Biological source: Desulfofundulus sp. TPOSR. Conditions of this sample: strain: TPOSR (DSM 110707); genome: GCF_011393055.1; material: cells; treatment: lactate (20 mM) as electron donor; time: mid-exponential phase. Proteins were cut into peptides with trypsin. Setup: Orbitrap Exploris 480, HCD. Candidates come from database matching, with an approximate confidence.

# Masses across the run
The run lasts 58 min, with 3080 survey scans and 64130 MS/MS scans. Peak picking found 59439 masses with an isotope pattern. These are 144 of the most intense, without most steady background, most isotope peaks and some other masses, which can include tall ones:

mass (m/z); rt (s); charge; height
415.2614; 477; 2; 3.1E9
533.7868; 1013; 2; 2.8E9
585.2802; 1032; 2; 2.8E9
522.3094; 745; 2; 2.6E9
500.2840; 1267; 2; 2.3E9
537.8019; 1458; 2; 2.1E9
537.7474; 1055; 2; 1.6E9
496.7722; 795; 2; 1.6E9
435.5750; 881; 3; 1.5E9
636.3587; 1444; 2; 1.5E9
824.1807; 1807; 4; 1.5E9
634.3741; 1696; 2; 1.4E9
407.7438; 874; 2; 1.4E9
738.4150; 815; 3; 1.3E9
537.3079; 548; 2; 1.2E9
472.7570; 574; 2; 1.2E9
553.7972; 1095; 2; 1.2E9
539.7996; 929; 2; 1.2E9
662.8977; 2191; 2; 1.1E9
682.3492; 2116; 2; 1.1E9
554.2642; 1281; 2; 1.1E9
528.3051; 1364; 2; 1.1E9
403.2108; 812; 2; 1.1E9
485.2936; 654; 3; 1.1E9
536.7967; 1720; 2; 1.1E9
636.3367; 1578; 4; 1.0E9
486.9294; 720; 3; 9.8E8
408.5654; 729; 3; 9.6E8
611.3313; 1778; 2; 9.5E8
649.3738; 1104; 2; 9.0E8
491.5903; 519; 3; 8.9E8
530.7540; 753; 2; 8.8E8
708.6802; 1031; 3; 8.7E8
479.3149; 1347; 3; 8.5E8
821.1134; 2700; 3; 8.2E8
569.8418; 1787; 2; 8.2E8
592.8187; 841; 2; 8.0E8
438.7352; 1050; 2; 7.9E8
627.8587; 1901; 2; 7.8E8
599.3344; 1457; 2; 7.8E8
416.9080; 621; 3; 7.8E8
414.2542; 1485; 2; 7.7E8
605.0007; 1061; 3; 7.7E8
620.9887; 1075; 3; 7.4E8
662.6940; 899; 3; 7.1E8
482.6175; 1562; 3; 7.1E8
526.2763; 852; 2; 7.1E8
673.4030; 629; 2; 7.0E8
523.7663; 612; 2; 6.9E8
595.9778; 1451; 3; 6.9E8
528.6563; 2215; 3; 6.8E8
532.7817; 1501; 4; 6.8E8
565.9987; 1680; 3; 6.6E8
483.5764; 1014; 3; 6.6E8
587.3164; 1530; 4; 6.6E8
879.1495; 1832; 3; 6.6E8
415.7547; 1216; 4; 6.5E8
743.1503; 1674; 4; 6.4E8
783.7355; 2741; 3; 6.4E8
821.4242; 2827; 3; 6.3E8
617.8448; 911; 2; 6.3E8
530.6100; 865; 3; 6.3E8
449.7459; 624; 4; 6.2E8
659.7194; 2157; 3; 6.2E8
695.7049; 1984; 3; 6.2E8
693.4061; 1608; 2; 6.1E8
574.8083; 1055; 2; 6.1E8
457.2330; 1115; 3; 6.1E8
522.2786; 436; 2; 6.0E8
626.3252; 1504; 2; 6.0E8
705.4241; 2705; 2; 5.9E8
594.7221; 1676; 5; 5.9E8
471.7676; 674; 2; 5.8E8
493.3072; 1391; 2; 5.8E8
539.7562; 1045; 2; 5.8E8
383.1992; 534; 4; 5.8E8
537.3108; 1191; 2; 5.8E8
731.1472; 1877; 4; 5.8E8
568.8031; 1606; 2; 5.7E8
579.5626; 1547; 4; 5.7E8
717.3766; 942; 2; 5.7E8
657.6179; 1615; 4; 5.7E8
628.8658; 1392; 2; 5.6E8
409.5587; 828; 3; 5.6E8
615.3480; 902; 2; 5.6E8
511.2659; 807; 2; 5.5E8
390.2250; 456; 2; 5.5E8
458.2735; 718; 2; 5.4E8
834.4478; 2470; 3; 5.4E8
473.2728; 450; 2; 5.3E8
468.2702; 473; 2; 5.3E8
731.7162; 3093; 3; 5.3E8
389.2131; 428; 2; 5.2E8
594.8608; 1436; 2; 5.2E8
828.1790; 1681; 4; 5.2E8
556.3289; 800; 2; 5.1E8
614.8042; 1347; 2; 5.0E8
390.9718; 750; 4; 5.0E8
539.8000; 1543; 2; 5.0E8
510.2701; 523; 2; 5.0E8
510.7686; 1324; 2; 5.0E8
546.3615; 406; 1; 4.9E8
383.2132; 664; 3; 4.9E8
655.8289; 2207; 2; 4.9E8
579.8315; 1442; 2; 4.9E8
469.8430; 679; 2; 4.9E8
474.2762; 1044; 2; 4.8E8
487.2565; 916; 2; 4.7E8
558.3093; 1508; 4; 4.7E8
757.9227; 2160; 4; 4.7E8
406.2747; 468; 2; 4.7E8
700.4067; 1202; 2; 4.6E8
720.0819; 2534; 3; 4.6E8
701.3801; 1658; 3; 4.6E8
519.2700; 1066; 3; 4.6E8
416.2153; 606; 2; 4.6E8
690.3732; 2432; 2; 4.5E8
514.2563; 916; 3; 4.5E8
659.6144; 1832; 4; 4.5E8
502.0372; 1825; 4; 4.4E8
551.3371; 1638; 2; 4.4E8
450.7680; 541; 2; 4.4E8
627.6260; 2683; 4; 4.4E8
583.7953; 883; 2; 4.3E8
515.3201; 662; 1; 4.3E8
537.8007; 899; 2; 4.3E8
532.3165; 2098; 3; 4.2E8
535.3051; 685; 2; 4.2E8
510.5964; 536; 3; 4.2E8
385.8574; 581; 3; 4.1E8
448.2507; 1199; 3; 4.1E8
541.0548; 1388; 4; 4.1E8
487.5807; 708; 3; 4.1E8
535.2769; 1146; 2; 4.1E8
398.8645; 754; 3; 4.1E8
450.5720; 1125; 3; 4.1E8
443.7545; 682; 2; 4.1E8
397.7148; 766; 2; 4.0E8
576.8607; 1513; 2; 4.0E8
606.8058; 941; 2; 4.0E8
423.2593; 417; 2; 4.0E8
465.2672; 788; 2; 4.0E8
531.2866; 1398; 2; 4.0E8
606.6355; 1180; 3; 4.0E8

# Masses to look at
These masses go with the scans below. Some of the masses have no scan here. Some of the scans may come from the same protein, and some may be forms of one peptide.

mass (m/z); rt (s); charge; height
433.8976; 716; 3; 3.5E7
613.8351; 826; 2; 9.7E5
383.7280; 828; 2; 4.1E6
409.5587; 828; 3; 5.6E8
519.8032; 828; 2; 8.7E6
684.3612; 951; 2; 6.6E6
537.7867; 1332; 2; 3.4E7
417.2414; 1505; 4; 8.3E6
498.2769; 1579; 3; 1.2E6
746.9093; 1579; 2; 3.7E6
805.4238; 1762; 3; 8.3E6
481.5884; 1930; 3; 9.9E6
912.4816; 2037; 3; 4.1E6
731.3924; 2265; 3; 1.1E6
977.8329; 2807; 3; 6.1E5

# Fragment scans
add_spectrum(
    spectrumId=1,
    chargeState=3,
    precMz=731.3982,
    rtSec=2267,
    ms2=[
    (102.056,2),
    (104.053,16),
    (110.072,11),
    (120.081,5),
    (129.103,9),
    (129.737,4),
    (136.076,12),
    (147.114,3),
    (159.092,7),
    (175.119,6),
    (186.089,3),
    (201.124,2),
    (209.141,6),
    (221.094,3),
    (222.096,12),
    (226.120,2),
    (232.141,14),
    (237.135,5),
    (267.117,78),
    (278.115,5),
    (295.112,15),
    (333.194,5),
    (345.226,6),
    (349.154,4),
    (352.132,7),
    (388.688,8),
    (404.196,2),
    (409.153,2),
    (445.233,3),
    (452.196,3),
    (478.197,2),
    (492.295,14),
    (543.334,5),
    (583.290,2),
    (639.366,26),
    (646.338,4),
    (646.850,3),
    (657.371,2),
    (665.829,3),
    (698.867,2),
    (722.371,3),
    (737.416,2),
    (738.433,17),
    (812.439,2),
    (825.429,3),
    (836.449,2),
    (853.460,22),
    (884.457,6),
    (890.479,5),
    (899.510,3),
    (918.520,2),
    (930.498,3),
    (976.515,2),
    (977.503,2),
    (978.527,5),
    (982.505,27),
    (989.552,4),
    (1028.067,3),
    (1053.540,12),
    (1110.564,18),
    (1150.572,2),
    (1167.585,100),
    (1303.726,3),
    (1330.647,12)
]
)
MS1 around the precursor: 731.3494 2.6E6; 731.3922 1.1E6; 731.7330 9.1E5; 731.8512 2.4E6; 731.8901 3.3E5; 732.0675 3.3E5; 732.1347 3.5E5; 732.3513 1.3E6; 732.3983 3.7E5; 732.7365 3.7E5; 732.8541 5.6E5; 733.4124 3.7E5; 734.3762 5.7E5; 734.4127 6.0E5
Putative peptide: HVDSTVHLFEKWGLPIWK (confidence 90%)
Peak identities: {"102.056": "immonium E", "110.072": "immonium H", "120.081": "immonium F", "129.103": "y1-H2O", "147.114": "y1", "159.092": "immonium W", "209.141": "a2", "237.135": "b2", "333.194": "y2", "388.688": "b7²⁺", "445.233": "b8²⁺", "543.334": "y4", "583.290": "b10²⁺", "825.429": "b14²⁺", "930.498": "b16²⁺", "978.527": "y16²⁺", "1028.067": "y17²⁺", "1303.726": "y10"}

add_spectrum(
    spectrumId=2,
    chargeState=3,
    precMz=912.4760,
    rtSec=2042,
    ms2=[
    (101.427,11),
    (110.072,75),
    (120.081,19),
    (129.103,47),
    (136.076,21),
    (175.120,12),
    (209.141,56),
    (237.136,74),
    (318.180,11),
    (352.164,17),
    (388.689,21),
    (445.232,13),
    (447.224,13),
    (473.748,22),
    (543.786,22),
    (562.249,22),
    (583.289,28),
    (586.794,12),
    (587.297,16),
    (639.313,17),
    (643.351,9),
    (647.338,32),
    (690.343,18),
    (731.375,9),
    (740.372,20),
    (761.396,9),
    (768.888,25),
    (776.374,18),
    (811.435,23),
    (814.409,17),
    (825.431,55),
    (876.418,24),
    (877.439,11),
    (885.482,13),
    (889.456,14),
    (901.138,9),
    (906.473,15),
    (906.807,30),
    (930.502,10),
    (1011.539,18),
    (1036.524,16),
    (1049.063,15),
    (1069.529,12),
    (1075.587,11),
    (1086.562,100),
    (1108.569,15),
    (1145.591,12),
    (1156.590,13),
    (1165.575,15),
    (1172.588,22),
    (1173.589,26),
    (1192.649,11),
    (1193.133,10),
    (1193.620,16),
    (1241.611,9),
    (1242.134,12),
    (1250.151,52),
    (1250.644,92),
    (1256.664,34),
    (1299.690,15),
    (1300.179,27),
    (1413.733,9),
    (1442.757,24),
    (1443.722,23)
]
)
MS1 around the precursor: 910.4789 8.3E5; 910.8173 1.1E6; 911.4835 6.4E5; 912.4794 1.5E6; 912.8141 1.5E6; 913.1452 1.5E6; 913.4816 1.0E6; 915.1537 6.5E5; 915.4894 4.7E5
Against scan 1, the neutral mass is about 543.23 Da heavier. Recurring here: that scan's b2, b7²⁺, b8²⁺, b10²⁺, b14²⁺ and b16²⁺. Shifted by that mass, divided by the ion's charge: scan 1's y1 to 690.343 (y6 here), y2 to 876.418 (y7 here), y4 to 1086.562 (y9 here), y16²⁺ to 1250.151 (y21²⁺ here), y17²⁺ to 1299.690 (y22²⁺ here).
Putative peptide: HVDSTVHLFEKWGLPIWKDENGK (confidence 99%)
Peak identities: {"110.072": "immonium H", "120.081": "immonium F", "129.103": "y1-H2O", "209.141": "a2", "237.136": "b2", "318.180": "y3", "352.164": "b3", "388.689": "b7²⁺", "445.232": "b8²⁺", "447.224": "y4", "543.786": "y9²⁺", "562.249": "y5", "583.289": "b10²⁺", "639.313": "b6", "647.338": "b11²⁺", "690.343": "y6", "731.375": "b12-H2O²⁺", "740.372": "b12²⁺", "768.888": "b13²⁺", "776.374": "b7", "825.431": "b14²⁺", "876.418": "y7", "889.456": "b8", "906.473": "precursor-H2O³⁺", "906.807": "precursor-NH3³⁺", "930.502": "b16²⁺", "1036.524": "b9", "1049.063": "y17²⁺", "1069.529": "y9-NH3", "1086.562": "y9", "1165.575": "b10", "1192.649": "y20²⁺", "1241.611": "y21-NH3²⁺", "1250.151": "y21²⁺", "1250.644": "y21²⁺+i", "1256.664": "y11", "1299.690": "y22²⁺", "1442.757": "y12"}

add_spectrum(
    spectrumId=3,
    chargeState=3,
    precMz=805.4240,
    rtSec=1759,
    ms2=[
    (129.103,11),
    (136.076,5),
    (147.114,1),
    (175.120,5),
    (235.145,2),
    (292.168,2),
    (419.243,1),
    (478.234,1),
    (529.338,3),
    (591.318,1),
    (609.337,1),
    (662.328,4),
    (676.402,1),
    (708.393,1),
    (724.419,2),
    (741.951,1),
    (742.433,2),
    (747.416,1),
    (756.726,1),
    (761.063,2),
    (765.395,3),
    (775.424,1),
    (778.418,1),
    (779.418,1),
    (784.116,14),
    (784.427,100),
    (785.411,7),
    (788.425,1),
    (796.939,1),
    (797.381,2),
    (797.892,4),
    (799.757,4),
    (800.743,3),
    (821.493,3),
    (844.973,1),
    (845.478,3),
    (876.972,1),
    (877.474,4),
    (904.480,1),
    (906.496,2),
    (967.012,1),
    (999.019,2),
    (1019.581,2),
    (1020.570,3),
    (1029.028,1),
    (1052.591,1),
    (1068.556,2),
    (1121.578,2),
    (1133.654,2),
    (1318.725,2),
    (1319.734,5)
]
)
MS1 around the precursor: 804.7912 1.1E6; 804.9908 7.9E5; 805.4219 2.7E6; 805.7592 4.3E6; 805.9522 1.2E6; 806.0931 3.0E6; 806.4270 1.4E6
Putative peptide: YVRQDLM(ox)GITREDLVYSIAR (confidence 90%)
Peak identities: {"136.076": "immonium Y", "175.120": "y1", "235.145": "a2", "419.243": "b3", "609.337": "y5", "662.328": "b5", "799.757": "precursor-NH3³⁺", "821.493": "y7", "844.973": "y15-CH4SO²⁺", "845.478": "y15-CH4SO²⁺+i", "876.972": "y15²⁺"}
Looks chimeric with: YKGEILTEFPATLK [z=2] - y1 147.114, b2 292.168, b4 478.234, y5 529.338, b5 591.318, y6 676.402, y8 906.496, y9 1019.581, y12 1318.725

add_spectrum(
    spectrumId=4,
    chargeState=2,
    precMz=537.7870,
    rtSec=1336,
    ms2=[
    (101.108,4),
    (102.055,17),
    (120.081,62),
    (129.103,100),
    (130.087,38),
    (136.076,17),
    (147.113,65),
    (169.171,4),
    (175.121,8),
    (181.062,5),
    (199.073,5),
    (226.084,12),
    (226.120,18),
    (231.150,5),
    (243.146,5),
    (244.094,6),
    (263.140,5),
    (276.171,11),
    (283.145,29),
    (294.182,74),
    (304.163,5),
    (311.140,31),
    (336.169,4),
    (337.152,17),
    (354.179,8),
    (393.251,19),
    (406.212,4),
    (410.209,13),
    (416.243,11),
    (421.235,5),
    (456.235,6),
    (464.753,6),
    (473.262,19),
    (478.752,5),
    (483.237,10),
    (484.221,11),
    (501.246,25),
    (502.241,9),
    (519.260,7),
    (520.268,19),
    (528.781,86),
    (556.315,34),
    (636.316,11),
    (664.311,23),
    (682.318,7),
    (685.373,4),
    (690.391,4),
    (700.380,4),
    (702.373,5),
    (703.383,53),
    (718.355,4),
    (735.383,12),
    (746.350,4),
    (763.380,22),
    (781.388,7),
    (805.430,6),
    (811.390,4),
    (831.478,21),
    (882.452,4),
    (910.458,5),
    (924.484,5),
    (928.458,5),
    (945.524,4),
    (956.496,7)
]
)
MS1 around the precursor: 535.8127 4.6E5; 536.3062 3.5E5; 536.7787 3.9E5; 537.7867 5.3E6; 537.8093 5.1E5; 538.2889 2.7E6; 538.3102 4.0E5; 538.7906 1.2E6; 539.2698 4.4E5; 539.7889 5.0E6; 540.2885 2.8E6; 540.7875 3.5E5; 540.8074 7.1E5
Putative peptide: ENKFYVFK (confidence 99%)
Peak identities: {"101.108": "immonium K", "102.055": "a1", "120.081": "immonium F", "129.103": "y1-H2O", "130.087": "y1-NH3", "136.076": "immonium Y", "147.113": "y1", "226.084": "b2-H2O", "243.146": "int NK", "244.094": "b2", "263.140": "int YV", "276.171": "y2-H2O", "283.145": "int FY-CO", "294.182": "y2", "311.140": "int FY", "354.179": "b3-H2O", "393.251": "y3", "410.209": "int FYV", "416.243": "y6²⁺", "464.753": "y7-NH3²⁺", "473.262": "y7²⁺", "501.246": "b4-H2O", "519.260": "b4", "528.781": "precursor-H2O²⁺", "556.315": "y4", "664.311": "b5-H2O", "682.318": "b5", "703.383": "y5", "763.380": "b6-H2O", "781.388": "b6", "831.478": "y6", "928.458": "b7", "945.524": "y7"}

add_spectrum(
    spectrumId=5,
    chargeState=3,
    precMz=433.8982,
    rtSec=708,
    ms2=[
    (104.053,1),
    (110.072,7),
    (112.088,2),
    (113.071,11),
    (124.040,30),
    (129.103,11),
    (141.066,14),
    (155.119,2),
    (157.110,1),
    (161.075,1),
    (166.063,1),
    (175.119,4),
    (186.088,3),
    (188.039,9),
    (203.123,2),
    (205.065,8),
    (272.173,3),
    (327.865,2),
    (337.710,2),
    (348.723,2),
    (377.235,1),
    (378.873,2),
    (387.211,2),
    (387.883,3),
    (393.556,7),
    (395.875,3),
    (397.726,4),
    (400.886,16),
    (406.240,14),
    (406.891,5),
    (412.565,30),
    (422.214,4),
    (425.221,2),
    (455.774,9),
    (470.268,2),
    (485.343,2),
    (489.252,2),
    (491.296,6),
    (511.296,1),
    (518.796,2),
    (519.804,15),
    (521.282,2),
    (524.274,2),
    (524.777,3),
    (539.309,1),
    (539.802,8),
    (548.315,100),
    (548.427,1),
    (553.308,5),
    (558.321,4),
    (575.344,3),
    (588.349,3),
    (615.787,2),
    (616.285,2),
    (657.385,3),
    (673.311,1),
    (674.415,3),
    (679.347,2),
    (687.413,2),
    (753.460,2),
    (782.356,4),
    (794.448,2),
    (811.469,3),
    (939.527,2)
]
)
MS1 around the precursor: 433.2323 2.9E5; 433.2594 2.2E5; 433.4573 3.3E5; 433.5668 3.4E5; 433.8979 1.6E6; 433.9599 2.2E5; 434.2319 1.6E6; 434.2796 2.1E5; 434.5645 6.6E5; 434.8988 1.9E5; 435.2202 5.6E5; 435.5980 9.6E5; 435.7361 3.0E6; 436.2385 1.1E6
Putative peptide: GM(ox)GGAVHVFRPR (confidence 99%)
Peak identities: {"104.053": "immonium M", "110.072": "immonium H", "112.088": "immonium R-NH3", "141.066": "b2-CH4SO", "157.110": "y1-H2O", "175.119": "y1", "186.088": "int GGA", "205.065": "b2", "272.173": "y2", "337.710": "y5²⁺", "397.726": "y6-NH3²⁺", "406.240": "y6²⁺", "412.565": "precursor-CH4SO³⁺", "455.774": "y7²⁺", "491.296": "y8²⁺", "511.296": "y9-NH3²⁺", "519.804": "y9²⁺", "539.802": "y10-NH3²⁺", "548.315": "y10²⁺", "558.321": "y4-NH3", "575.344": "y4", "657.385": "y5-NH3", "674.415": "y5", "794.448": "y6-NH3", "811.469": "y6"}

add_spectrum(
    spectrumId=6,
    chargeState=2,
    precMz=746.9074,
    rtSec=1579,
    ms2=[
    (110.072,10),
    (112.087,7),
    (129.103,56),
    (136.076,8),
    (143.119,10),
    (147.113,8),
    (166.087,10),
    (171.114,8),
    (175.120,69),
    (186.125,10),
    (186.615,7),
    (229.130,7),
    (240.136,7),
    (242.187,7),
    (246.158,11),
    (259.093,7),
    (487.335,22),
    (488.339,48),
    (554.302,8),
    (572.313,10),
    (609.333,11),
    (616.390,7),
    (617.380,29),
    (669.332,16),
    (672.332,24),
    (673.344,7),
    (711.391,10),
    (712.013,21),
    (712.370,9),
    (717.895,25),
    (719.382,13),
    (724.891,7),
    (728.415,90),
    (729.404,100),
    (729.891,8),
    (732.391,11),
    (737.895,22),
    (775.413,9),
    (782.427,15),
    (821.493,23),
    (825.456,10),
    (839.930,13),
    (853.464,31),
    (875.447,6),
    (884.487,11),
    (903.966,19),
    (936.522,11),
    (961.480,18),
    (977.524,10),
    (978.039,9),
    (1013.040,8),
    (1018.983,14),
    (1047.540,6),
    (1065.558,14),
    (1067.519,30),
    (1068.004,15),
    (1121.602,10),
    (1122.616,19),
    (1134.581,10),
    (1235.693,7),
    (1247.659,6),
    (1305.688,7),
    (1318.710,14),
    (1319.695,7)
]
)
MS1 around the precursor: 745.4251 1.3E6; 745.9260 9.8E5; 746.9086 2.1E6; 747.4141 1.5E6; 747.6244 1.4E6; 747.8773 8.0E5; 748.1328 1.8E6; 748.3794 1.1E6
Relative to scan 3, the neutral mass is about 921.45 Da lighter. Shared peaks include scan 3's y1, y5 and y7.
Putative peptide: GITREDLVYSIAR (confidence 90%)
Peak identities: {"112.087": "immonium R-NH3", "136.076": "immonium Y", "143.119": "a2", "171.114": "b2", "175.120": "y1", "229.130": "y2-NH3", "246.158": "y2", "609.333": "y5", "672.332": "b6", "737.895": "precursor-H2O²⁺", "821.493": "y7", "884.487": "b8", "936.522": "y8", "1047.540": "b9", "1065.558": "y9", "1134.581": "b10", "1247.659": "b11", "1305.688": "y11-NH3", "1318.710": "b12"}

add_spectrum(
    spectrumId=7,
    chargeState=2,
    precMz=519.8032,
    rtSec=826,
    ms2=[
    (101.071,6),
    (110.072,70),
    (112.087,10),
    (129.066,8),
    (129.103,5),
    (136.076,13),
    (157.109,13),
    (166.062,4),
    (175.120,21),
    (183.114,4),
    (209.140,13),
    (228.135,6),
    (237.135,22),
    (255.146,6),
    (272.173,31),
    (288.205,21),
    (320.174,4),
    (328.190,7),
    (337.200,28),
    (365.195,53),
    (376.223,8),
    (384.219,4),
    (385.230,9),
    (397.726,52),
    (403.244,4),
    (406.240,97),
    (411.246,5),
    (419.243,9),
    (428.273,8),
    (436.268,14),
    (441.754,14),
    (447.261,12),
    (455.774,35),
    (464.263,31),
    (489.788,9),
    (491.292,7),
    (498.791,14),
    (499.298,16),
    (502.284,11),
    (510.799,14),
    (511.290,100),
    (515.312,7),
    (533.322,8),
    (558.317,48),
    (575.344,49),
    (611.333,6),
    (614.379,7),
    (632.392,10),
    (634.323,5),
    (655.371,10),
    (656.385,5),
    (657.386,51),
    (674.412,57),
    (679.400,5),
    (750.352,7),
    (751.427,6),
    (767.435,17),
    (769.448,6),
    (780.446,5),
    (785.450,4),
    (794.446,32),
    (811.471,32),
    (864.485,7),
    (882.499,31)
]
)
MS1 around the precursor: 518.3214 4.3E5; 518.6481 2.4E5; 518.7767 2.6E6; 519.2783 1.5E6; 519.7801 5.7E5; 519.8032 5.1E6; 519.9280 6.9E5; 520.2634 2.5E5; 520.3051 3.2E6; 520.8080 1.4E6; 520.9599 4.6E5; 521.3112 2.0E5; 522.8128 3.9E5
Against scan 5, this peptide measures about 261.08 Da lighter. Shared peaks include scan 5's y1, y2, y4, y5, y6, y6²⁺, y7²⁺ and y8²⁺.
Putative peptide: GAVHVFRPR (confidence 99%)
Peak identities: {"101.071": "a2", "110.072": "immonium H", "112.087": "immonium R-NH3", "129.066": "b2", "157.109": "y1-H2O", "175.120": "y1", "209.140": "int VH-CO", "228.135": "b3", "237.135": "int VH", "255.146": "y2-NH3", "272.173": "y2", "337.200": "a4", "365.195": "b4", "384.219": "b7²⁺", "397.726": "y6-NH3²⁺", "403.244": "int VFR", "406.240": "y6²⁺", "411.246": "y3-NH3", "428.273": "y3", "436.268": "a5", "447.261": "y7-NH3²⁺", "455.774": "y7²⁺", "464.263": "b5", "491.292": "y8²⁺", "510.799": "precursor-H2O²⁺", "511.290": "precursor-NH3²⁺", "558.317": "y4-NH3", "575.344": "y4", "611.333": "b6", "657.386": "y5-NH3", "674.412": "y5", "767.435": "b7", "794.446": "y6-NH3", "811.471": "y6", "864.485": "b8"}

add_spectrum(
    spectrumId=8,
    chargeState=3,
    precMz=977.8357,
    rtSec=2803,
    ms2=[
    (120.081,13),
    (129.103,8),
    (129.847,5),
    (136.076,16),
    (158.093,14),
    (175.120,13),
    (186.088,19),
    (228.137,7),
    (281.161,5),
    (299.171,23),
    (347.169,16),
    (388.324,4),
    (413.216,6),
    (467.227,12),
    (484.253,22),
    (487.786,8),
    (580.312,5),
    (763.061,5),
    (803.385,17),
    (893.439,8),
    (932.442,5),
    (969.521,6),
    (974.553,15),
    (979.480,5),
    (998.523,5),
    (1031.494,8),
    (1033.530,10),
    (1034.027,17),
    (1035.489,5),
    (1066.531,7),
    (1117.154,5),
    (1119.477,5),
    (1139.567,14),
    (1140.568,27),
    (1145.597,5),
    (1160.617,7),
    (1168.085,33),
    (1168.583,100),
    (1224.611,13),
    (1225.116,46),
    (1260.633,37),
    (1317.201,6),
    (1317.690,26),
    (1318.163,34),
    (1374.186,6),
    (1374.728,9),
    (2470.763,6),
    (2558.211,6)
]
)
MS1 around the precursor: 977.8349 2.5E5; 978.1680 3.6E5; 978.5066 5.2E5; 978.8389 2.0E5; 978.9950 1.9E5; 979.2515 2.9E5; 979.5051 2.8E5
Putative peptide: NALNALGPDNIYERVFIVEPLMDGDR (confidence 90%)
Peak identities: {"120.081": "immonium F", "136.076": "immonium Y", "158.093": "a2", "175.120": "y1", "186.088": "b2", "281.161": "b3-H2O", "299.171": "b3", "347.169": "y3", "413.216": "b4", "467.227": "b5-NH3", "484.253": "b5", "580.312": "b6-NH3", "803.385": "y7", "1031.494": "y9", "1033.530": "y17²⁺", "1034.027": "y17²⁺+i", "1139.567": "y19²⁺", "1168.085": "y20²⁺", "1224.611": "y21²⁺"}

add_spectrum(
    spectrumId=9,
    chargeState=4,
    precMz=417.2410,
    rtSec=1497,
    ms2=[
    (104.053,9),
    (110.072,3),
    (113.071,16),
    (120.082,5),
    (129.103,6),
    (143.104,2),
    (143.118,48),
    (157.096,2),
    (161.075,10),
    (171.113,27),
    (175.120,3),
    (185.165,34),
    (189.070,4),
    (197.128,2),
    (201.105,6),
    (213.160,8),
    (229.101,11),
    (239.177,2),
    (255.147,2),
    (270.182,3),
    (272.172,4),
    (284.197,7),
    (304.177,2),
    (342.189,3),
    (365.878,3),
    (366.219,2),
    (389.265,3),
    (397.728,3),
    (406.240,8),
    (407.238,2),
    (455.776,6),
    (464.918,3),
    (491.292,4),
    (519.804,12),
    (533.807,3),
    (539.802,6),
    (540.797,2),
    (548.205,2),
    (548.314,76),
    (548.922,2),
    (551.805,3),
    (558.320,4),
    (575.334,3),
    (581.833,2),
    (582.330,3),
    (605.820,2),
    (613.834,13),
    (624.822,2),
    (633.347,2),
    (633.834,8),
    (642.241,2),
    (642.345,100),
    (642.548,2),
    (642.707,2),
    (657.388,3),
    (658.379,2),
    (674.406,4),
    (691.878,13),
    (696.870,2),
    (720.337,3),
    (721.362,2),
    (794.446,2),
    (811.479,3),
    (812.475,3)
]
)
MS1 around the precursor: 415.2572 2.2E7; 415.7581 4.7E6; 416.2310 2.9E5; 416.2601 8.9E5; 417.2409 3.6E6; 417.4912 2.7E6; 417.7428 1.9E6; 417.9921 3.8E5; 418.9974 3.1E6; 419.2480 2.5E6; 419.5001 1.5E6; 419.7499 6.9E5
Compared with scan 7, this peptide measures about 627.34 Da heavier. The peaks in common include scan 7's y1, y2, y5, y6, y6²⁺, y7²⁺ and y8²⁺.
Putative peptide: AVLVGMGGAVHVFRPR (confidence 99%)
Peak identities: {"104.053": "immonium M", "110.072": "immonium H", "120.082": "immonium F", "129.103": "int VG-CO", "143.118": "a2", "157.096": "int VG", "161.075": "int GM-CO", "171.113": "b2", "175.120": "y1", "185.165": "int VL-CO", "189.070": "int GM", "213.160": "int VL", "255.147": "y2-NH3", "270.182": "int LVG", "272.172": "y2", "284.197": "b3", "304.177": "int FR", "365.878": "y10³⁺", "397.728": "y6-NH3²⁺", "406.240": "y6²⁺", "407.238": "int AVHV", "455.776": "y7²⁺", "491.292": "y8²⁺", "519.804": "y9²⁺", "539.802": "y10-NH3²⁺", "548.314": "y10²⁺", "558.320": "y4-NH3", "613.834": "y11²⁺", "633.834": "y12-NH3²⁺", "642.345": "y12²⁺", "657.388": "y5-NH3", "674.406": "y5", "691.878": "y13²⁺", "794.446": "y6-NH3", "811.479": "y6"}

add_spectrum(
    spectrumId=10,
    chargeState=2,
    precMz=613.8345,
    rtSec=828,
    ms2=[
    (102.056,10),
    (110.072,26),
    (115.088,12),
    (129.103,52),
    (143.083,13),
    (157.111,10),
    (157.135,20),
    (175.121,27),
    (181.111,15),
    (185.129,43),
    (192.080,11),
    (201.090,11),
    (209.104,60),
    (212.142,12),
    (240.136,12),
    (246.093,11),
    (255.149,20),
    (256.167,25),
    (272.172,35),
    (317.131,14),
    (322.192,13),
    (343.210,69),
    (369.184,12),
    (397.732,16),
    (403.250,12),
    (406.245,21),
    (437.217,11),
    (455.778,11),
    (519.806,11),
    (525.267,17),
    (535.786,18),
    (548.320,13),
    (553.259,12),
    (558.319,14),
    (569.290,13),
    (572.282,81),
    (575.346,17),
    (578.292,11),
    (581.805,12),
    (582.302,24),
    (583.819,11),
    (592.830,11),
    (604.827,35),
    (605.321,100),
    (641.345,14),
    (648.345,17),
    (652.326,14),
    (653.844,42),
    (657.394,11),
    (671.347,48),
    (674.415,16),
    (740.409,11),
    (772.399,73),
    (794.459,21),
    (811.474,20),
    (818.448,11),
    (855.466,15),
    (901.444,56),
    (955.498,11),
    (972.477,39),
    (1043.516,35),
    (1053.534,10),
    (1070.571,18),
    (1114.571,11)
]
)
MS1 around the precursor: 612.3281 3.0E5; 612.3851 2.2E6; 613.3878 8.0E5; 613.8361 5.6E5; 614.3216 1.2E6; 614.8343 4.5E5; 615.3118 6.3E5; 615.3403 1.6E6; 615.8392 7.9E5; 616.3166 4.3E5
Relative to scan 7, the neutral mass is about 188.06 Da heavier. The two peak together, so the shorter may have broken off the longer in the ion source. The peaks in common include that scan's y1, y2, y4, y5, y6, y6²⁺ and y7²⁺. Shifted by that mass: scan 7's b2 to 317.131 (b4 here), b4 to 553.259 (b6 here), b5 to 652.326 (b7 here), b7 to 955.498 (b9 here).
Putative peptide: MGGAVHVFRPR (confidence 99%)
Peak identities: {"110.072": "immonium H", "157.111": "y1-H2O", "175.121": "y1", "246.093": "b3", "255.149": "y2-NH3", "272.172": "y2", "317.131": "b4", "397.732": "y6-NH3²⁺", "403.250": "int VFR", "406.245": "y6²⁺", "455.778": "y7²⁺", "519.806": "y9²⁺", "525.267": "a6", "548.320": "y10²⁺", "553.259": "b6", "558.319": "y4-NH3", "575.346": "y4", "604.827": "precursor-H2O²⁺", "605.321": "precursor-NH3²⁺", "652.326": "b7", "657.394": "y5-NH3", "674.415": "y5", "794.459": "y6-NH3", "811.474": "y6", "955.498": "b9"}

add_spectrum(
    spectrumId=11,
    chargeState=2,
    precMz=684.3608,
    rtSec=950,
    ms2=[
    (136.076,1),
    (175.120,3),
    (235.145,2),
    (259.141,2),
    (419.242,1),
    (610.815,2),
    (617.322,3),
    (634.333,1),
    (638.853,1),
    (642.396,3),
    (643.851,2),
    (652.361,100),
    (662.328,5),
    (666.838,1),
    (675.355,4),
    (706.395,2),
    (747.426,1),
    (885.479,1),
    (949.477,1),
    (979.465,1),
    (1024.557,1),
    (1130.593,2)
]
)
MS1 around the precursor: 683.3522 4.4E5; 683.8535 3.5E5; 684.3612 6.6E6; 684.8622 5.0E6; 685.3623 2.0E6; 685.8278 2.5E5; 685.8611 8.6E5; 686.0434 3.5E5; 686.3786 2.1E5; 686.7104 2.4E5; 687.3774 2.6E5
Relative to scan 3, the neutral mass is about 1046.54 Da lighter. The peaks in common include scan 3's b3, b5 and y1.
Putative peptide: YVRQDLM(ox)GITR (confidence 90%)
Peak identities: {"136.076": "immonium Y", "175.120": "y1", "235.145": "a2", "259.141": "y2-NH3", "419.242": "b3", "634.333": "a5", "642.396": "y6-CH4SO", "652.361": "precursor-CH4SO²⁺", "662.328": "b5", "675.355": "precursor-H2O²⁺", "706.395": "y6", "885.479": "y8-CH4SO", "949.477": "y8", "979.465": "b8"}

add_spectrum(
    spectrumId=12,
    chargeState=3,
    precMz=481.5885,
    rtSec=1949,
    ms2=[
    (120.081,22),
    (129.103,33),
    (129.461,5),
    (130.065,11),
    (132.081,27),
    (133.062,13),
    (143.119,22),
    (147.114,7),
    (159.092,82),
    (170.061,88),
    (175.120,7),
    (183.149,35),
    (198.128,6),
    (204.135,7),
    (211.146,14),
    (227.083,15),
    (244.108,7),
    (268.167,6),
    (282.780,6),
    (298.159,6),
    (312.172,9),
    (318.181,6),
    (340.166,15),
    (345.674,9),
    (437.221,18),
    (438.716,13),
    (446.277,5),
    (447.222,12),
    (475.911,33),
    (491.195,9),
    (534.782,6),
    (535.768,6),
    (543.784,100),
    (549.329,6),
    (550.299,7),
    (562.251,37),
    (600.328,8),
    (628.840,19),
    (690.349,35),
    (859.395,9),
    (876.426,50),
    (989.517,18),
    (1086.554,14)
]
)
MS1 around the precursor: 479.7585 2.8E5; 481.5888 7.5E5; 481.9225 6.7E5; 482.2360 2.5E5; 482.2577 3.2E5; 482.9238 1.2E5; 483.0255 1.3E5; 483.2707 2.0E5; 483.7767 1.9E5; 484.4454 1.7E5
Relative to scan 2, the neutral mass is about 1292.66 Da lighter. Shared peaks include that scan's y3, y4, y5, y6, y7, y9 and y9²⁺.
Putative peptide: WGLPIWKDENGK (confidence 99%)
Peak identities: {"129.103": "y1-H2O", "147.114": "y1", "159.092": "immonium W", "183.149": "int LP-CO", "204.135": "y2", "211.146": "int LP", "244.108": "b2", "268.167": "int GLP", "318.181": "y3", "345.674": "y6²⁺", "438.716": "y7²⁺", "447.222": "y4", "475.911": "precursor-NH3³⁺", "534.782": "y9-H2O²⁺", "543.784": "y9²⁺", "562.251": "y5", "600.328": "y10²⁺", "628.840": "y11²⁺", "690.349": "y6", "859.395": "y7-NH3", "876.426": "y7", "989.517": "y8", "1086.554": "y9"}

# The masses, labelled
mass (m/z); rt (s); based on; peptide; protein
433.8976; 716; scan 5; GM(ox)GGAVHVFRPR; Adenylylsulfate reductase subunit A (A0A1M6L506)
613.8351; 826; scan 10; MGGAVHVFRPR; Adenylylsulfate reductase subunit A (A0A1M6L506)
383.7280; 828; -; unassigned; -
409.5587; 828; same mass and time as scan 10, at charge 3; MGGAVHVFRPR; Adenylylsulfate reductase subunit A (A0A1M6L506)
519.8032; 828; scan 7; GAVHVFRPR; Adenylylsulfate reductase subunit A (A0A1M6L506)
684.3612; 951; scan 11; YVRQDLM(ox)GITR; Adenylylsulfate reductase subunit A (A0A1M6L506)
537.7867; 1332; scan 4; ENKFYVFK; Adenylylsulfate reductase subunit A (A0A1M6L506)
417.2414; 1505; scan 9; AVLVGMGGAVHVFRPR; Adenylylsulfate reductase subunit A (A0A1M6L506)
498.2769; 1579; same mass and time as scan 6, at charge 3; GITREDLVYSIAR; Adenylylsulfate reductase subunit A (A0A1M6L506)
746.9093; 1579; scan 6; GITREDLVYSIAR; Adenylylsulfate reductase subunit A (A0A1M6L506)
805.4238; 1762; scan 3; YVRQDLM(ox)GITREDLVYSIAR; Adenylylsulfate reductase subunit A (A0A1M6L506)
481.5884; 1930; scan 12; WGLPIWKDENGK; Adenylylsulfate reductase subunit A (A0A1M6L506)
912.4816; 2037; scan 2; HVDSTVHLFEKWGLPIWKDENGK; Adenylylsulfate reductase subunit A (A0A1M6L506)
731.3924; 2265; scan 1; HVDSTVHLFEKWGLPIWK; Adenylylsulfate reductase subunit A (A0A1M6L506)
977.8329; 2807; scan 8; NALNALGPDNIYERVFIVEPLMDGDR; Adenylylsulfate reductase subunit A (A0A1M6L506)

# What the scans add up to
- Scans 1, 2, 3, 4, 5, 6, 7, 8, 9, 10, 11 and 12: 12 peptides of Adenylylsulfate reductase subunit A (SAMN02745219_03058, A0A1M6L506, Desulfofundulus thermosubterraneus). These scans cover residues 80-122, 148-173, 184-191 and 194-209 of its 627 residues.